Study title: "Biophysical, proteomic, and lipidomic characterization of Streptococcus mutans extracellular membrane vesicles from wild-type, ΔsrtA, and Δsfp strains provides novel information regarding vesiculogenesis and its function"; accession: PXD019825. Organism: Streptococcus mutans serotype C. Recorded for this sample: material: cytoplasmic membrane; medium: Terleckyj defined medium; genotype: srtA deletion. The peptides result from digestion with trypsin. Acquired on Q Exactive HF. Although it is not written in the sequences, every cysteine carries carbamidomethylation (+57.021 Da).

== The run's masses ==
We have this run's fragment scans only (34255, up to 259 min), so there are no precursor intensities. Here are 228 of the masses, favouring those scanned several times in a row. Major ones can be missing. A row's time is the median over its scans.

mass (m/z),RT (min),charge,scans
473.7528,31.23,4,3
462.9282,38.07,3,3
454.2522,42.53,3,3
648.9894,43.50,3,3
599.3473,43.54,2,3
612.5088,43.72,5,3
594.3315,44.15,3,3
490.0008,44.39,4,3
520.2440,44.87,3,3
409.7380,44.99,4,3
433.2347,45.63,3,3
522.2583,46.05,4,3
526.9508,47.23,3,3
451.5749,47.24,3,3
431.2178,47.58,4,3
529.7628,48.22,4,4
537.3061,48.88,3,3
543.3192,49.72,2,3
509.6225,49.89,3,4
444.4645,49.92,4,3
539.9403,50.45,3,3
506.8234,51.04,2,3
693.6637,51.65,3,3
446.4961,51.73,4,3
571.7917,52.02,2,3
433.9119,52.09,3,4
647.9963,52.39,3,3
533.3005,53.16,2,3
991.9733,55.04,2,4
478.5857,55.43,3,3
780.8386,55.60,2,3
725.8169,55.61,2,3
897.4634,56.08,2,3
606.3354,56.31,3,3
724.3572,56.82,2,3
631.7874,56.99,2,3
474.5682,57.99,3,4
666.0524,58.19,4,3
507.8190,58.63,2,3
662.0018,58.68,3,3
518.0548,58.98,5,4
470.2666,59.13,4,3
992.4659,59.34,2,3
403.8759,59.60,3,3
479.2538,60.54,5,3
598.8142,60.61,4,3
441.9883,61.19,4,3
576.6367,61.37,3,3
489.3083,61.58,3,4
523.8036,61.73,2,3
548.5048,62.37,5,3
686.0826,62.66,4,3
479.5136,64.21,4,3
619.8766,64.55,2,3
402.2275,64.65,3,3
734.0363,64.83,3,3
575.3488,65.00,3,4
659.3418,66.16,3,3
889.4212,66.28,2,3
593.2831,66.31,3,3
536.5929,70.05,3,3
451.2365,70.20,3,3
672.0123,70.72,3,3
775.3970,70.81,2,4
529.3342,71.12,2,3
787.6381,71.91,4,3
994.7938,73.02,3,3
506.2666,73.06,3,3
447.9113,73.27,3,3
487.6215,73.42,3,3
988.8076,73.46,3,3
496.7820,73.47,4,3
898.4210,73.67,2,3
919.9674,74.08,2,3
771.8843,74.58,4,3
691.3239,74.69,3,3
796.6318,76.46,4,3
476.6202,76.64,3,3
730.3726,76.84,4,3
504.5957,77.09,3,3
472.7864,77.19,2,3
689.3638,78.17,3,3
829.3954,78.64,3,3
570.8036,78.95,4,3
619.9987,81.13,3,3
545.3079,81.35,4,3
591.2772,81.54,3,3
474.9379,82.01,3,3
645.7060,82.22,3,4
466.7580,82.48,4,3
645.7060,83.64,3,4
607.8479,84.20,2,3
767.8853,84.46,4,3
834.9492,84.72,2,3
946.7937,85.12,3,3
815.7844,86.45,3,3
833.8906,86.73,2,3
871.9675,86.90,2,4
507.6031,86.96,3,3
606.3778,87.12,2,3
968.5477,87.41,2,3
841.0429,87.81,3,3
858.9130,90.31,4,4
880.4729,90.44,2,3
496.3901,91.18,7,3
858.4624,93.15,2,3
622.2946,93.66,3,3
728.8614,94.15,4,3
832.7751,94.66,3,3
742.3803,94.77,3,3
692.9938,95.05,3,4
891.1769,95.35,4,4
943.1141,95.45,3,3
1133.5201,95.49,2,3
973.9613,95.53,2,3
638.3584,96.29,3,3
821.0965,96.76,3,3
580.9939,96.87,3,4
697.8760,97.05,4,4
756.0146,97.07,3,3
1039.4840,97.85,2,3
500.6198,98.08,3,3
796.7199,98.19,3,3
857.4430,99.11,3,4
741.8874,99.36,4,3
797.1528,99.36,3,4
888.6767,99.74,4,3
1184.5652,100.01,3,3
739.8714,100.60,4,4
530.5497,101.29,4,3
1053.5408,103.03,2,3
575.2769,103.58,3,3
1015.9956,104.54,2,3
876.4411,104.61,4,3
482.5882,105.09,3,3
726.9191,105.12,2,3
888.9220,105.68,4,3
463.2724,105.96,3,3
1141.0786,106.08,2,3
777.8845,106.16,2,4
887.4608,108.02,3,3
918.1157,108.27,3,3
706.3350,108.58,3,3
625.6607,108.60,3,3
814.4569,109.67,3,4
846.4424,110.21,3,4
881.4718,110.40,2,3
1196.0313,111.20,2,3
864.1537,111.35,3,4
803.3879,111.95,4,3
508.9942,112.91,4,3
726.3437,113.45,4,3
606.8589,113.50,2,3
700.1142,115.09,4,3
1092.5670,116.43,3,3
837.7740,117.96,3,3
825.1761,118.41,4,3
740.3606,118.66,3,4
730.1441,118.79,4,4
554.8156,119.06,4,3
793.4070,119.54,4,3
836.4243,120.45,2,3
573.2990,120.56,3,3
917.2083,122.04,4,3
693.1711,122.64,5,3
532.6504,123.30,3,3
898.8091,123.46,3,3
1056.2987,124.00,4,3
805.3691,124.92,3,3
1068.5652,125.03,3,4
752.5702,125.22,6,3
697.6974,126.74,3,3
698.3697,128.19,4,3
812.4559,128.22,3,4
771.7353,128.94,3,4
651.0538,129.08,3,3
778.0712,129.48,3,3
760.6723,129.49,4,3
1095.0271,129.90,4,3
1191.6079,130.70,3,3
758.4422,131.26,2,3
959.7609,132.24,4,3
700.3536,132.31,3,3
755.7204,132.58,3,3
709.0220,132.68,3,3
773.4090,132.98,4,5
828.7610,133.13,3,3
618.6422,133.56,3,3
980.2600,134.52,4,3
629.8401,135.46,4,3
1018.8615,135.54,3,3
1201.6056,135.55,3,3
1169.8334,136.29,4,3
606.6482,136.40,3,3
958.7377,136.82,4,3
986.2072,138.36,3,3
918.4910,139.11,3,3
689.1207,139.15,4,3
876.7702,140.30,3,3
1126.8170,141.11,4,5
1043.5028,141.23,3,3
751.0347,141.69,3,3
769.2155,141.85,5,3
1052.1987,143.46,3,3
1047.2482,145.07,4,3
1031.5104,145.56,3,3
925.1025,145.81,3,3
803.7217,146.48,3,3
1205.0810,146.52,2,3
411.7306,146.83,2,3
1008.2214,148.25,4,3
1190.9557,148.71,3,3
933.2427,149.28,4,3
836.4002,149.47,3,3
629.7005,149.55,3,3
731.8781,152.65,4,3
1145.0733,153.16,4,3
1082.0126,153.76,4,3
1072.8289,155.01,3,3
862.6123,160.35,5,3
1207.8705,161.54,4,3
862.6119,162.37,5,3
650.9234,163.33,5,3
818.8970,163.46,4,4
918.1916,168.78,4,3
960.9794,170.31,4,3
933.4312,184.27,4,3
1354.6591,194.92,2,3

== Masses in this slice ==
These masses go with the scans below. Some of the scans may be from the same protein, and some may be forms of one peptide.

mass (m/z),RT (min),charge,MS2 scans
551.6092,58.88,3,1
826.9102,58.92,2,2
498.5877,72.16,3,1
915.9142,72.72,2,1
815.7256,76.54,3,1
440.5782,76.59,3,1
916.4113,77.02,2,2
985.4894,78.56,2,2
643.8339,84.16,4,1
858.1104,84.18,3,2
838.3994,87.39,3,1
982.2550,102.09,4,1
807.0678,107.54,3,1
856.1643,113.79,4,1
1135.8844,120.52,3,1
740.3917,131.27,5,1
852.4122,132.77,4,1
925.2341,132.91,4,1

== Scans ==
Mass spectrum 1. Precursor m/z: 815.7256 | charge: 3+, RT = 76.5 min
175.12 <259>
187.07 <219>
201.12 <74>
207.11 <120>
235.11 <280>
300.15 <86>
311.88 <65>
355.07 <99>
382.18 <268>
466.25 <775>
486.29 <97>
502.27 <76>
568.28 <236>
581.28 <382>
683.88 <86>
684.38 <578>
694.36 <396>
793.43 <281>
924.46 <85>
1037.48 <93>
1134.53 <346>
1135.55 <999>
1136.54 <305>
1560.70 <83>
What it could be:
  (ac)-MQAMRYEIALPSDYDMSIIR (outside chance, 30%)
From: DUF4865 family protein (IGS65_006375, A0AAX1K0P2), if the peptide is right
Interpreted peaks: b9 1136.54, y1 175.12
Apparently also in the isolation window: EGLMTTIHAYTGDQMVLDGPHR (3+, m/z 814.72): b2 187.07, b3 300.15, y4 466.25, y5 581.28, y6 694.36

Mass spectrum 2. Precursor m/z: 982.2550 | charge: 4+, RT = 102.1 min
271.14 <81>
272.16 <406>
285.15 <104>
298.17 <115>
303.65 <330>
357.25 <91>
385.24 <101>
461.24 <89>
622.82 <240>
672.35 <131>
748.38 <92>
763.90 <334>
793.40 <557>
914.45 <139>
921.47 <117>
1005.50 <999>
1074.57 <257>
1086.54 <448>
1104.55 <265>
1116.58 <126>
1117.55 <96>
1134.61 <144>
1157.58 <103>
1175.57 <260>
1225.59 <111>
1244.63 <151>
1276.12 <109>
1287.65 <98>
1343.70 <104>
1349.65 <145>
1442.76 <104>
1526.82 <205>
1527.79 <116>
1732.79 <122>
What it could be:
  LSALQGVPVTYVFTHDSIAVGEDGPTHEPIEHLAGLR (probable, 90%)
From: Transketolase (tkt, Q8DW01)
Interpreted peaks: y30(3+) 1086.54, b3 272.16, y14(2+) 763.90, y14 1526.82, y25(2+) 1349.65, y10 1134.61, y17(2+) 914.45, internal PVT 298.17, y23(2+) 1225.59, y24(2+) 1276.12, internal QGV 285.15, b4 385.24
Apparently also in the isolation window: RALAQAGFDSVQVVEAQAVPDPDFSTVK (3+, m/z 982.50): y7 793.40, y10 1104.55, b12 1244.63, b13 1343.70, b14 1442.76

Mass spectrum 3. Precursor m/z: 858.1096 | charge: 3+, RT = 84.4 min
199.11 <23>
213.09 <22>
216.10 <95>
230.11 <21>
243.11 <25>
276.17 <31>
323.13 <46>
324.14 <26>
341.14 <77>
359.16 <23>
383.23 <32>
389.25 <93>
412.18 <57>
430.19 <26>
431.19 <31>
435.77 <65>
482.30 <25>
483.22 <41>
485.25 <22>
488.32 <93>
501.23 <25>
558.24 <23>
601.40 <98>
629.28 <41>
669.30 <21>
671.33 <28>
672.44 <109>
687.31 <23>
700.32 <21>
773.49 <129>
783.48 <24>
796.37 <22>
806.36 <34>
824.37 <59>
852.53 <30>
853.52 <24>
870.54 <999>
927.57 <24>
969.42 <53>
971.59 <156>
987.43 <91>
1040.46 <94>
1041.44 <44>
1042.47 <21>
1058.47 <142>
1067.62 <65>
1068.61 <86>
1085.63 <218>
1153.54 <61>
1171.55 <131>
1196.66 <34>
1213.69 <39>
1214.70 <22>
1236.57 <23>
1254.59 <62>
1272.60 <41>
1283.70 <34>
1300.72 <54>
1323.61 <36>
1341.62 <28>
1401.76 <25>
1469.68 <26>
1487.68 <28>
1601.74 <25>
What it could be:
  ETQAAWHYALTSQNTPTALVLTR (secure, 99%)
From: Transketolase (tkt, Q8DW01)
Interpreted peaks: y8 870.54, y10 1085.63, y9 971.59, b9 1058.47, b10 1171.55, y7 773.49, y6 672.44, y5 601.40, internal SQ 216.10, b9-18 1040.46, y3 389.25, y4 488.32, b8 987.43, y10-17 1068.61, b3-18 341.14, y10-18 1067.62, y8(2+) 435.77, b11-18 1254.59, b10-18 1153.54, b7 824.37, b4-18 412.18, y12 1300.72, b8-18 969.42, b9-17 1041.44, b5-18 483.22, b11 1272.60, y11 1213.69, b7-18 806.36, y11-17 1196.66, y12-17 1283.70, internal PTAL 383.23, y2 276.17, internal TSQN 431.19, y8-18 852.53, b13 1487.68, b12-18 1341.62, b13-18 1469.68, internal WH 324.14, b4 430.19, y13 1401.76, internal PTALV 482.30, b14 1601.74, internal QN 243.11, b5 501.23, b6 687.31, internal AWHY 558.24, internal TP 199.11, b3 359.16, internal HYAL 485.25, b2-18 213.09, a7 796.37, b6-18 669.30, internal TQ 230.11

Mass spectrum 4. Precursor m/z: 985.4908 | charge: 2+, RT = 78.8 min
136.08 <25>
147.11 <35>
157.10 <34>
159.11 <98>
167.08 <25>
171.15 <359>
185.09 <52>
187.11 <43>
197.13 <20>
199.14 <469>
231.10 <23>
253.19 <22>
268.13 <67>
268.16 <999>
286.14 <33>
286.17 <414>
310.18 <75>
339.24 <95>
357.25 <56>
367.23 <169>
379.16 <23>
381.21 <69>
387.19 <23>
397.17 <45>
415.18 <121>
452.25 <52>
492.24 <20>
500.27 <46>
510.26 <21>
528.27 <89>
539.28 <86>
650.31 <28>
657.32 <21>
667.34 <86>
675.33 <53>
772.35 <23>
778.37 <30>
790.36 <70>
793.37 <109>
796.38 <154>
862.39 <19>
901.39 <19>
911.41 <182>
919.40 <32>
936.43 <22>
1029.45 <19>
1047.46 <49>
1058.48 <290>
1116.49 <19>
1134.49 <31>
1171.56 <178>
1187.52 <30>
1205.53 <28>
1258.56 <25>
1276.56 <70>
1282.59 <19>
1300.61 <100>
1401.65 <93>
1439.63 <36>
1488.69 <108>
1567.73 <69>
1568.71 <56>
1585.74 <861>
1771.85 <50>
What it could be:
  VVSVPSTELFDEQSAAYK (secure, 99%)
From: Transketolase (tkt, Q8DW01)
Interpreted peaks: b3-18 268.16, y14 1585.74, b2 199.14, b3 286.17, a2 171.15, y9 1058.48, y8 911.41, y10 1171.56, b4-18 367.23, y7 796.38, internal PSTE 415.18, y14(2+) 793.37, y13 1488.69, y11 1300.61, internal VS-28 159.11, y12 1401.65, internal PSTEL 528.27, y6 667.34, y5 539.28, y2 310.18, y3 381.21, y14-18 1567.73, internal PST-18 268.13, y14-17 1568.71, internal PSTELF 675.33, internal PS 185.09, y4 452.25, internal VS 187.11, y1 147.11, internal PS-28 157.10, internal PST 286.14, y7-18 778.37, y6-17 650.31, immonium Y 136.08, internal PS-18 167.08, internal TE 231.10, internal VP 197.13, y11-18 1282.59

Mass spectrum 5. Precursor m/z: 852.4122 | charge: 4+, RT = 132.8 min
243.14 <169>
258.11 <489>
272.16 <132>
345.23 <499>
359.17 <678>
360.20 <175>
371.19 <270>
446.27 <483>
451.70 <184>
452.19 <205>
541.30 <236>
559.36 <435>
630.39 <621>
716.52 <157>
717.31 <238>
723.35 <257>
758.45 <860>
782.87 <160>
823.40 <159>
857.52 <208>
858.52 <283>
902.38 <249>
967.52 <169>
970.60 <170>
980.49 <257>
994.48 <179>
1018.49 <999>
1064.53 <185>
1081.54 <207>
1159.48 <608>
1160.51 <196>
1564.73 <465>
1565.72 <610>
What it could be:
  N(deam)SSQDAINAAADVLPNFLGGSADLAHSNMTYIK (outside chance, 30%)
  NSSQ(deam)DAINAAADVLPNFLGGSADLAHSNMTYIK (outside chance, 20%)
From: Transketolase (tkt, Q8DW01), if the peptide is right
Interpreted peaks for the first candidate: y19(2+) 1018.49, internal PNF 359.17, y15 M+1 1565.72, b12 1159.48, internal AAD 258.11, y15 1564.73, internal ADLA 371.19, b9 902.38, b7 717.31, y15(2+) 782.87

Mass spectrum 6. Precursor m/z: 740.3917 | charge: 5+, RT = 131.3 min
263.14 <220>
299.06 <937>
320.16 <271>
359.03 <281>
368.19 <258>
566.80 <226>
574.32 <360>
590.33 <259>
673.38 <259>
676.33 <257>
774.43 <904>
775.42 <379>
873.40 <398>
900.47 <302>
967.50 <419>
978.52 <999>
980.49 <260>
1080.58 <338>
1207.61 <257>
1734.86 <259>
What it could be:
  YVGLDGAVIGIDKFGASAPAAQVIENYGFTVDNVVK (uncertain, 60%)
From: Transketolase (tkt, Q8DW01), if the peptide is right
Interpreted peaks: y9 978.52, y7 774.43, y5 574.32, b3 320.16, y6 673.38, internal PAAQ 368.19, b7 676.33, b2 263.14

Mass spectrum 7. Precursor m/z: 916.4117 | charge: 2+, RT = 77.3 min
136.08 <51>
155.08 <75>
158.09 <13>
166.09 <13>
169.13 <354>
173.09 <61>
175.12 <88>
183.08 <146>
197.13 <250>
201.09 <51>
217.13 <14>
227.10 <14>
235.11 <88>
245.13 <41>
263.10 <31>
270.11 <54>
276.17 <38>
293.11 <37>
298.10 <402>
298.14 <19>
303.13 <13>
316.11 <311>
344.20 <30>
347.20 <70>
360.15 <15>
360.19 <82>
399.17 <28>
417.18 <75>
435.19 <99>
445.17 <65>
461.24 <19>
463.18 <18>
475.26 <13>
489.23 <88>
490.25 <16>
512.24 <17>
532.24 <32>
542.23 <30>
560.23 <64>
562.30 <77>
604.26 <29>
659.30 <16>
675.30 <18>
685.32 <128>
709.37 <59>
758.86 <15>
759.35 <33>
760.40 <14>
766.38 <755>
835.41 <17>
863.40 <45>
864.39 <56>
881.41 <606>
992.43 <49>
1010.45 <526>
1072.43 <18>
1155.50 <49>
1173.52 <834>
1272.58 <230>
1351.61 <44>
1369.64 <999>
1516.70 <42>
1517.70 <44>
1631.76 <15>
What it could be:
  EADFPVYEN(deam)GFSQATR (secure, 99%)
From: Transketolase (tkt, Q8DW01)
Interpreted peaks: y12 1369.64, y10 1173.52, y7 766.38, y8 881.41, y9 1010.45, b3-18 298.10, internal PV-28 169.13, b3 316.11, internal PV 197.13, y11 1272.58, b2-18 183.08, y12(2+) 685.32, a4 435.19, y1 175.12, internal FS 235.11, internal PVYE 489.23, internal PVY 360.19, y5 562.30, y3 347.20, b4-18 445.17, b5 560.23, a2 173.09, y6 709.37, y8-17 864.39, immonium Y 136.08, b2 201.09, y10-18 1155.50, y9-18 992.43, y8-18 863.40, y13 M+1 1517.70, y13 1516.70, internal FP 245.13, y2 276.17, internal YE 293.11, a5 532.24, internal DF 263.10, internal FPV 344.20, b5-18 542.23, internal PVYEN(deam) 604.26, b4 463.18, b6 659.30, y13(2+) 758.86, internal FP-28 217.13, y4 475.26, y1-17 158.09

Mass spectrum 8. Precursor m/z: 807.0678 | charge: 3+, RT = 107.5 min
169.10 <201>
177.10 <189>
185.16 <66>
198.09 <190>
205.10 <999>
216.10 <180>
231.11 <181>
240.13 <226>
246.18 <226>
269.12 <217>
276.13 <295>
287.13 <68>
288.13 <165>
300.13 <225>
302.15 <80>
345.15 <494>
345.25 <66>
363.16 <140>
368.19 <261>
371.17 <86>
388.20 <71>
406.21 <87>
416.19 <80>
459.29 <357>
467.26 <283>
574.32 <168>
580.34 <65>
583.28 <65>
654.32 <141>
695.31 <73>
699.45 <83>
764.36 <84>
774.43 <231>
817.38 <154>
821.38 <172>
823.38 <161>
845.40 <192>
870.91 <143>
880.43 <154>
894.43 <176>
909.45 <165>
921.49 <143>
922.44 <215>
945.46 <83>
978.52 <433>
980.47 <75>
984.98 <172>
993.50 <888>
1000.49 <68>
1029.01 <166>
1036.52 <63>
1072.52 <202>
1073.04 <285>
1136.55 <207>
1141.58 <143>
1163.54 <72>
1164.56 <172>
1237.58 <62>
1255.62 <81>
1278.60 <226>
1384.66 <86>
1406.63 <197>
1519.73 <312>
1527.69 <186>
What it could be: unidentified

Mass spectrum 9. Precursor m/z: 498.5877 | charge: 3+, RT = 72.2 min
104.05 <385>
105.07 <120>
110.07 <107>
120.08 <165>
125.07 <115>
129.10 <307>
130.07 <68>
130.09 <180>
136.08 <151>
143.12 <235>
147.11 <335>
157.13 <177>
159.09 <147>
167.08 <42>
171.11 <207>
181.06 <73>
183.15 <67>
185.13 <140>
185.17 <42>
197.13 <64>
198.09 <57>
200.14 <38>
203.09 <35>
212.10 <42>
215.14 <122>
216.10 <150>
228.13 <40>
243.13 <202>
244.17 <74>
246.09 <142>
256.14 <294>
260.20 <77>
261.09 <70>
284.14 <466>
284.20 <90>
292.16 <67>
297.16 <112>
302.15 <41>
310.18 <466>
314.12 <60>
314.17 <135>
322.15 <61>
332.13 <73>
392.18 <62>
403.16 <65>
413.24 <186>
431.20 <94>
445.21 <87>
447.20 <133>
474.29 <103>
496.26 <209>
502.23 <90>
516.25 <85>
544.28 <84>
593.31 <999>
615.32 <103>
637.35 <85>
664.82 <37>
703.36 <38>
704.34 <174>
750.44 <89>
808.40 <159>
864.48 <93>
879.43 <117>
What it could be:
  VAIEMAASQPWYK (secure, 99%)
From: Transketolase (tkt, Q8DW01)
Interpreted peaks: y4 593.31, internal PW 284.14, y2 310.18, immonium M 104.05, y1 147.11, y1-18 129.10, internal PW-28 256.14, a2 143.12, y3 496.26, b2 171.11, internal IE 243.13, b4 413.24, y1-17 130.09, internal AI-28 157.13, y5-17 704.34, y6 808.40, immonium Y 136.08, internal SQ 216.10, immonium W 159.09, internal AI 185.13, internal AIE 314.17, internal PWY 447.20, internal IE-28 215.14, y7 879.43, y4(2+) 297.16, b6 615.32, b3 284.20, internal AIEM 445.21, b5 544.28, internal EMA 332.13, internal EM 261.09, y2-18 292.16, internal EMAA 403.16, internal EMA-18 314.12, internal SQ-18 198.09, internal MA 203.09
Apparently also in the isolation window: MNLYDVIK (2+, m/z 498.27): b2 246.09, y2 260.20, y4 474.29, y5 637.35, y6 750.44, y7 864.48

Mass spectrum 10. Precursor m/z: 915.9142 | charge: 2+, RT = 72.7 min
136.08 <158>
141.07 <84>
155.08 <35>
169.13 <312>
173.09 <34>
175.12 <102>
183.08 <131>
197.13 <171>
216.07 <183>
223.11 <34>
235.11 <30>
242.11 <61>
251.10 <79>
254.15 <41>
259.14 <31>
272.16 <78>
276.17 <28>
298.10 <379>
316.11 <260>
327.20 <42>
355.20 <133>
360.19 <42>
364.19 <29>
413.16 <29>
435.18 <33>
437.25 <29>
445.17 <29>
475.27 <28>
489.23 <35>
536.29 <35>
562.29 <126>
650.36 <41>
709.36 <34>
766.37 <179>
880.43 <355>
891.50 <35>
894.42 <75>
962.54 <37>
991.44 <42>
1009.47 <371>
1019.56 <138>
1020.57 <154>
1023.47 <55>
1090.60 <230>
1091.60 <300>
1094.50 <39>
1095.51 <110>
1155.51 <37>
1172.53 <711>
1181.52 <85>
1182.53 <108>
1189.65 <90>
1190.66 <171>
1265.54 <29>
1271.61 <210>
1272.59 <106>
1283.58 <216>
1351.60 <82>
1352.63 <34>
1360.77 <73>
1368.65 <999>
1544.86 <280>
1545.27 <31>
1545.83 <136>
Relative to scan 7, the neutral mass is about 0.99 Da lighter. The peaks in common include scan 7's b3, y1, y2, y4, y5, y6 and y7. Moved by the same mass: that scan's y8 to 880.43, y9 to 1009.47, y10 to 1172.53, y11 to 1271.61, y12 to 1368.65.
What it could be:
  EADFPVYENGFSQATR (secure, 99%)
From: Transketolase (tkt, Q8DW01)
Interpreted peaks: y12 1368.65, y10 1172.53, b3-18 298.10, y9 1009.47, y8 880.43, internal PV-28 169.13, b3 316.11, y11 1271.61, y7 766.37, internal PV 197.13, immonium Y 136.08, b2-18 183.08, y5 562.29, y1 175.12, y9-18 991.44, internal PVY 360.19, y10-17 1155.51, a2 173.09, y6 709.36, y2-17 259.14, internal FS 235.11, b4-18 445.17, y4 475.27, y2 276.17
Apparently also in the isolation window: GTQPSGLVAGAQLGGVYVR (2+, m/z 915.50): y3 437.25, y6 650.36, y8 891.50, y9 962.54, y10 1019.56, y11 1090.60

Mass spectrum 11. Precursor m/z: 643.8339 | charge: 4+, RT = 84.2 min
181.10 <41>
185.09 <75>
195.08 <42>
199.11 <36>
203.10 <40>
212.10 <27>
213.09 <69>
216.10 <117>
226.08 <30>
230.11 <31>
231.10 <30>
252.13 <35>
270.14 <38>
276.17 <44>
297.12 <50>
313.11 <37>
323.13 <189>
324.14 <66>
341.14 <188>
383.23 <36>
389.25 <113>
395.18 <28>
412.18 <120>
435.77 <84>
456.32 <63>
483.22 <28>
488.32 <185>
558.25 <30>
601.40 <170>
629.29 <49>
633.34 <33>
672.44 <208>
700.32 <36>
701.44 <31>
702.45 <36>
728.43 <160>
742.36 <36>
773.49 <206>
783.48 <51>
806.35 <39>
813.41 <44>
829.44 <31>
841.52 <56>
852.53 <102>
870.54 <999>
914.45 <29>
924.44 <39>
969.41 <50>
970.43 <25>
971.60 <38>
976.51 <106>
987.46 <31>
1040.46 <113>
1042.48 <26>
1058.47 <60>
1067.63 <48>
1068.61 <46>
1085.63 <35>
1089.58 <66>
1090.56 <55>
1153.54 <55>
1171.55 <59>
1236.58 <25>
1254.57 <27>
Same neutral mass as scan 3, in a different charge state and at about the same time. Recurring here: scan 3's y3, y4, y5, y6, y7, y8, y8(2+) and y10.
What it could be:
  ETQAAWHYALTSQNTPTALVLTR (secure, 99%)
From: Transketolase (tkt, Q8DW01)
Interpreted peaks: y8 870.54, y6 672.44, y7 773.49, b3-18 341.14, y4 488.32, y5 601.40, b4-18 412.18, internal SQ 216.10, b9-18 1040.46, y3 389.25, y8-18 852.53, y8(2+) 435.77, b2-18 213.09, internal WH 324.14, b9 1058.47, b10 1171.55, b10-18 1153.54, y10-18 1067.63, y10-17 1068.61, y2 276.17, internal TP-18 181.10, a2 203.10, b7-18 806.35, internal PTA 270.14, internal PTAL 383.23, internal TP 199.11, internal PTA-18 252.13, y10 1085.63, internal TQ 230.11, b2 231.10, internal AWHY 558.25, b5-18 483.22, internal AWH 395.18, internal TQ-18 212.10

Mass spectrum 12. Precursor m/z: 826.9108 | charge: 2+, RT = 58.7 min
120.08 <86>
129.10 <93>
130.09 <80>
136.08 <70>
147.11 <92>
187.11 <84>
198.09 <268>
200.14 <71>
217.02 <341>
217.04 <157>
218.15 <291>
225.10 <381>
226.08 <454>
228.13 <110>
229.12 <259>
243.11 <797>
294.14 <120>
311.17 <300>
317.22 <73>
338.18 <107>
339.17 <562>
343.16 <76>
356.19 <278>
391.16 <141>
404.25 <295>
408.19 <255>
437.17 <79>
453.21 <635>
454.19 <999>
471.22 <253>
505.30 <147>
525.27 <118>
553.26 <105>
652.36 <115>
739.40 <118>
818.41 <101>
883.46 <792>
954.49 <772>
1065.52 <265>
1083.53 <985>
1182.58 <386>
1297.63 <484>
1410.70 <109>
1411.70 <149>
What it could be:
  QNLDVEAGSSFTSVAK (secure, 99%)
From: Transketolase (tkt, Q8DW01)
Interpreted peaks: b4-17 454.19, y11 1083.53, b2 243.11, y9 883.46, y10 954.49, b4-18 453.21, b3-17 339.17, y13 1297.63, b2-17 226.08, y12 1182.58, b2-18 225.10, y4 404.25, y2 218.15, b3 356.19, y11-18 1065.52, internal LD 229.12, b4 471.22, y14 M+1 1411.70, y5 505.30, y7 739.40, y6 652.36, internal NL 228.13, y14 1410.70, b3-18 338.18, b5-17 553.26, precursor-17(2+) 818.41, y1-18 129.10, y1 147.11, immonium F 120.08, internal SV 187.11, y1-17 130.09, internal NLD 343.16, y3 317.22, y2-18 200.14

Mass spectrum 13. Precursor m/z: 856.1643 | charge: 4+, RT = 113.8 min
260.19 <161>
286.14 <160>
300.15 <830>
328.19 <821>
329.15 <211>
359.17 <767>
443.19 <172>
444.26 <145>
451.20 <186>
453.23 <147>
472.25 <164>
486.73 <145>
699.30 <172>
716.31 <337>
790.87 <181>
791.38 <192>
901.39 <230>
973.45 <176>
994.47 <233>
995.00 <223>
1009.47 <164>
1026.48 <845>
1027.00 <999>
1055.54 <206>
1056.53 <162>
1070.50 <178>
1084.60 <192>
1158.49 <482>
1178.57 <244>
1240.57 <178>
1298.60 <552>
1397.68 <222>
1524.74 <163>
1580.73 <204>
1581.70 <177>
What it could be:
  NSSQDAINAAADVLPNFLGGSADLAHSNM(ox)TYIK (uncertain, 60%)
From: Transketolase (tkt, Q8DW01), if the peptide is right
Interpreted peaks: y19(2+) 1026.48, internal DAI 300.15, internal DVL 328.19, internal PNF 359.17, b12 1158.49, b7 716.31, b9 901.39, internal AAAD 329.15, y15 1580.73, y15(2+) 790.87, b31(2+) 1581.70, b7-17 699.30, internal LPNF 472.25, y8 1009.47, y2 260.19, internal ADV 286.14

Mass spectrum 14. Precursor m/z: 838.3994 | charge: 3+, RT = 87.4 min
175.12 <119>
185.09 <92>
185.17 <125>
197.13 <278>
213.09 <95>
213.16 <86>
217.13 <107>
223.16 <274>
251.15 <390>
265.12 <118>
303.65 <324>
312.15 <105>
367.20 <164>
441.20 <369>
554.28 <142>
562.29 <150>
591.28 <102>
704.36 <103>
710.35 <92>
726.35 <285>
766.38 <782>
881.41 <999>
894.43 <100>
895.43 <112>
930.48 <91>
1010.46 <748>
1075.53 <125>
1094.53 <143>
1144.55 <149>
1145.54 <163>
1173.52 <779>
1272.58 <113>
Relative to scan 7, the neutral mass is about 681.37 Da heavier. The peaks in common include that scan's y1, y5, y7, y8, y9, y10 and y11. Shifted by that mass: that scan's b4 to 1144.55 (b10 here).
What it could be:
  DPVEIKEADFPVYEN(deam)GFSQATR (secure, 99%)
From: Transketolase (tkt, Q8DW01)
Interpreted peaks: y8 881.41, y7 766.38, y10 1173.52, y9 1010.46, b4 441.20, internal PV 197.13, y5 562.29, b10 1144.55, b5 554.28, y1 175.12, y11 1272.58, b3 312.15, b2 213.09, a2 185.09

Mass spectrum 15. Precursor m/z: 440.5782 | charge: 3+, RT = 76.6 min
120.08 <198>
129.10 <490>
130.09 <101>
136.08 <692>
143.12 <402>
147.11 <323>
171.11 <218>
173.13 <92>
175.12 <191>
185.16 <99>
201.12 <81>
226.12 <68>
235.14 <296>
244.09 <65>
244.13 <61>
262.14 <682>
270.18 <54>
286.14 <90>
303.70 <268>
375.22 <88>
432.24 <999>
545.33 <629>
What it could be:
  YVGLDGAVIGIDK (probable, 90%)
From: Transketolase (tkt, Q8DW01)
Interpreted peaks: y4 432.24, immonium Y 136.08, y2 262.14, y5 545.33, y1-18 129.10, internal GL-28 143.12, y1 147.11, a2 235.14, internal GL 171.11, y1-17 130.09, internal GLD 286.14, y3 375.22, internal DGA 244.09, y2-18 244.13, internal VGL 270.18

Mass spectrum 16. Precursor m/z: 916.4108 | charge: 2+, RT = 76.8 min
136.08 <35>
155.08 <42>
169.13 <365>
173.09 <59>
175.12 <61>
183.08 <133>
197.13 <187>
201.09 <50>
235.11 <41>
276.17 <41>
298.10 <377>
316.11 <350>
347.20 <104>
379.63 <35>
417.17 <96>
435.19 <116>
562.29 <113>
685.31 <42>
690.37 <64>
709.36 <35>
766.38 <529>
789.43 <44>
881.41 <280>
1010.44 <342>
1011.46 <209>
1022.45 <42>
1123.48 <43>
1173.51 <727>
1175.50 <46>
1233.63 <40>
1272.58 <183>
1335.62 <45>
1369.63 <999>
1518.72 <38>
Same precursor as scan 7. Shared peaks include that scan's y5, y6, y7, y8, y9, y10, y11 and y12.
What it could be:
  EADFPVYEN(deam)GFSQATR (secure, 99%)
From: Transketolase (tkt, Q8DW01)
Interpreted peaks: y12 1369.63, y10 1173.51, y7 766.38, b3-18 298.10, internal PV-28 169.13, b3 316.11, y9 1010.44, y8 881.41, internal PV 197.13, y11 1272.58, b2-18 183.08, y5 562.29, y3 347.20, y1 175.12, a2 173.09, b2 201.09, y2 276.17, internal FS 235.11, y6 709.36, immonium Y 136.08

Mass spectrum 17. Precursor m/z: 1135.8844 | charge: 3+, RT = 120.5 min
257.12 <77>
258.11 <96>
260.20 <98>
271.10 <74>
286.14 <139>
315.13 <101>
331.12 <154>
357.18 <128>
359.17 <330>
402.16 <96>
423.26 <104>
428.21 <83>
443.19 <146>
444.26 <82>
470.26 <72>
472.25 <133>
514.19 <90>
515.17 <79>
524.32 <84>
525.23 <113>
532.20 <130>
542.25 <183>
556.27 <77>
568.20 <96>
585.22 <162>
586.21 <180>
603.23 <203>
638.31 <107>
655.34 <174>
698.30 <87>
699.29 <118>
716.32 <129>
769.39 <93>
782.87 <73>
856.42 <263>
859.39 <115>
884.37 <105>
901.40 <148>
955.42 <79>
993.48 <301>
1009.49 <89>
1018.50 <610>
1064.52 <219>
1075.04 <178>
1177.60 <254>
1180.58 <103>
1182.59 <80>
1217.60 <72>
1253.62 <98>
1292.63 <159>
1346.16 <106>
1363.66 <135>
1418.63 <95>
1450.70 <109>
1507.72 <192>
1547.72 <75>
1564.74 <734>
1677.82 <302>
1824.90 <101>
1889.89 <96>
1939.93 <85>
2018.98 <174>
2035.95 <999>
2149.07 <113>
What it could be:
  NSSQDAINAAADVLPNFLGGSADLAHSNMTYIK (secure, 99%)
From: Transketolase (tkt, Q8DW01)
Interpreted peaks: y15 1564.74, y19(2+) 1018.50, internal PNF 359.17, y16 1677.82, y8 993.48, y7 856.42, y10 1177.60, y9 1064.52, b6 603.23, y14 1507.72, b6-17 586.21, y20(2+) 1075.04, y19-17 2018.98, y5 655.34, b6-18 585.22, y11 1292.63, internal SQD 331.12, b9 901.40, internal ADV 286.14, y12 1363.66, internal LPNF 472.25, b5 532.20, b7 716.32, internal AADV 357.18, b7-17 699.29, y20 2149.07, y13 1450.70, y5-17 638.31, b9-17 884.37, y3 423.26, y17 1824.90, internal QDA 315.13, y2 260.20, internal AAD 258.11, internal SQDA 402.16, y6 769.39, b5-18 514.19, y19-18(2+) 1009.49, b7-18 698.30, internal QDAI 428.21, b5-17 515.17, internal NAA 257.12, y15-17 1547.72, b3-18 271.10, y15(2+) 782.87, y23(2+) 1217.60

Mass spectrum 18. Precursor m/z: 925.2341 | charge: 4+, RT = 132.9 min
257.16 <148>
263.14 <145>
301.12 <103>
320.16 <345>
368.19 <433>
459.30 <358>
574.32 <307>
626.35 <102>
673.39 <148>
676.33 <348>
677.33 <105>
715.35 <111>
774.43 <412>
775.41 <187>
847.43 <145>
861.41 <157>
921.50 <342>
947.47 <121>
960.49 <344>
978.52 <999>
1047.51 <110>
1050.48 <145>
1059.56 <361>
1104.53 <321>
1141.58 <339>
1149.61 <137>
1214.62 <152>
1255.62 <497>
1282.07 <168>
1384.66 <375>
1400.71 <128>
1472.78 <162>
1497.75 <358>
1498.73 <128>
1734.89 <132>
What it could be:
  YVGLDGAVIGIDKFGASAPAAQVIENYGFTVDNVVK (probable, 90%)
From: Transketolase (tkt, Q8DW01)
Interpreted peaks: y9 978.52, y11 1255.62, internal PAAQ 368.19, y7 774.43, y12 1384.66, y13 1497.75, y4 459.30, b7 676.33, b3 320.16, y8 921.50, y10 1141.58, y5 574.32, b8 775.41, y6 673.39, b2 263.14, b18 1734.89

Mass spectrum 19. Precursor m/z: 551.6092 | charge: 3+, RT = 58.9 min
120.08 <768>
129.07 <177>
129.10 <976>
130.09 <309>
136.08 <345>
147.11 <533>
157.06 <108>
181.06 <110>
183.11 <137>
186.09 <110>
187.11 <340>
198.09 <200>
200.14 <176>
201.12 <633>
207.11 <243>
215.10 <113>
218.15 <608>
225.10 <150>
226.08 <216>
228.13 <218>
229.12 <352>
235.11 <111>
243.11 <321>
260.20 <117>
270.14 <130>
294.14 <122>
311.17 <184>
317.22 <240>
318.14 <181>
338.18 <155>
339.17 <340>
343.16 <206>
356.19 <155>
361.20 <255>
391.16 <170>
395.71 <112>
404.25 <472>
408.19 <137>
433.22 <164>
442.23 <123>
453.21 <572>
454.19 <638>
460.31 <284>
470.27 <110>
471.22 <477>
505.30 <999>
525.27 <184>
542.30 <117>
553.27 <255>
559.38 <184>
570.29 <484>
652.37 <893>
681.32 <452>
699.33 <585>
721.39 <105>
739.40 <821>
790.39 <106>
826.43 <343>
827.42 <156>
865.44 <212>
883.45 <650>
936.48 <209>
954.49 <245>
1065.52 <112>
Same neutral mass as scan 12, at another charge and at about the same time. Shared peaks include scan 12's y2, y3, y4, y5, y6, y7, y9 and y10.
What it could be:
  QNLDVEAGSSFTSVAK (secure, 99%)
From: Transketolase (tkt, Q8DW01)
Interpreted peaks: y5 505.30, y1-18 129.10, y6 652.37, y7 739.40, immonium F 120.08, y9 883.45, b4-17 454.19, y2-17 201.12, y2 218.15, b6 699.33, b4-18 453.21, y1 147.11, b5 570.29, b4 471.22, y4 404.25, b6-18 681.32, internal LD 229.12, y8 826.43, b3-17 339.17, internal SV 187.11, b2 243.11, y1-17 130.09, y7-18(2+) 361.20, y10 954.49, internal SF-28 207.11, y3 317.22, internal NL 228.13, b2-17 226.08, y9-18 865.44, y10-18 936.48, internal NLD 343.16, internal AG 129.07, y2-18 200.14, y9-18(2+) 433.22, b3-18 338.18, b3 356.19, b2-18 225.10, y9(2+) 442.23, a5 542.30, internal DV 215.10, y11-18 1065.52, internal SF 235.11, y7-18 721.39

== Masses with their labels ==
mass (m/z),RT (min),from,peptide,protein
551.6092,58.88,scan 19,QNLDVEAGSSFTSVAK,tkt
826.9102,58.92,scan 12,QNLDVEAGSSFTSVAK,tkt
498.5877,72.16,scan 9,VAIEMAASQPWYK,tkt
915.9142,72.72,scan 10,EADFPVYENGFSQATR,tkt
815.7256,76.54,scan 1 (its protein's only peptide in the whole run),(ac)-MQAMRYEIALPSDYDMSIIR (only a guess),"DUF4865 family protein (A0AAX1K0P2), if the peptide is right (rests on one peptide)"
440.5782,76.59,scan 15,YVGLDGAVIGIDK,tkt
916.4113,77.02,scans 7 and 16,EADFPVYEN(deam)GFSQATR,tkt
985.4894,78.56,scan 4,VVSVPSTELFDEQSAAYK,tkt
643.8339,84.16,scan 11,ETQAAWHYALTSQNTPTALVLTR,tkt
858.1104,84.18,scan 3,ETQAAWHYALTSQNTPTALVLTR,tkt
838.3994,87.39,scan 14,DPVEIKEADFPVYEN(deam)GFSQATR,tkt
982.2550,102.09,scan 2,LSALQGVPVTYVFTHDSIAVGEDGPTHEPIEHLAGLR,tkt
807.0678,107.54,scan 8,unassigned,-
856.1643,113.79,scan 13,NSSQDAINAAADVLPNFLGGSADLAHSNM(ox)TYIK (uncertain),"tkt, if the peptide is right"
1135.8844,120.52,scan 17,NSSQDAINAAADVLPNFLGGSADLAHSNMTYIK,tkt
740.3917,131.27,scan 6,YVGLDGAVIGIDKFGASAPAAQVIENYGFTVDNVVK (uncertain),"tkt, if the peptide is right"
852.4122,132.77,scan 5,N(deam)SSQDAINAAADVLPNFLGGSADLAHSNMTYIK (only a guess),"tkt, if the peptide is right"
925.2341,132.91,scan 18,YVGLDGAVIGIDKFGASAPAAQVIENYGFTVDNVVK,tkt

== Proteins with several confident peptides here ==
- Scans 2, 3, 4, 7, 9, 10, 11, 12, 14, 15, 16, 17, 18 and 19: 10 peptides of Transketolase (tkt, Q8DW01). These scans cover residues 333-387, 444-480, 495-533, 575-592 and 604-652 of its 658 residues. Scans 5, 6 and 13 may belong here too.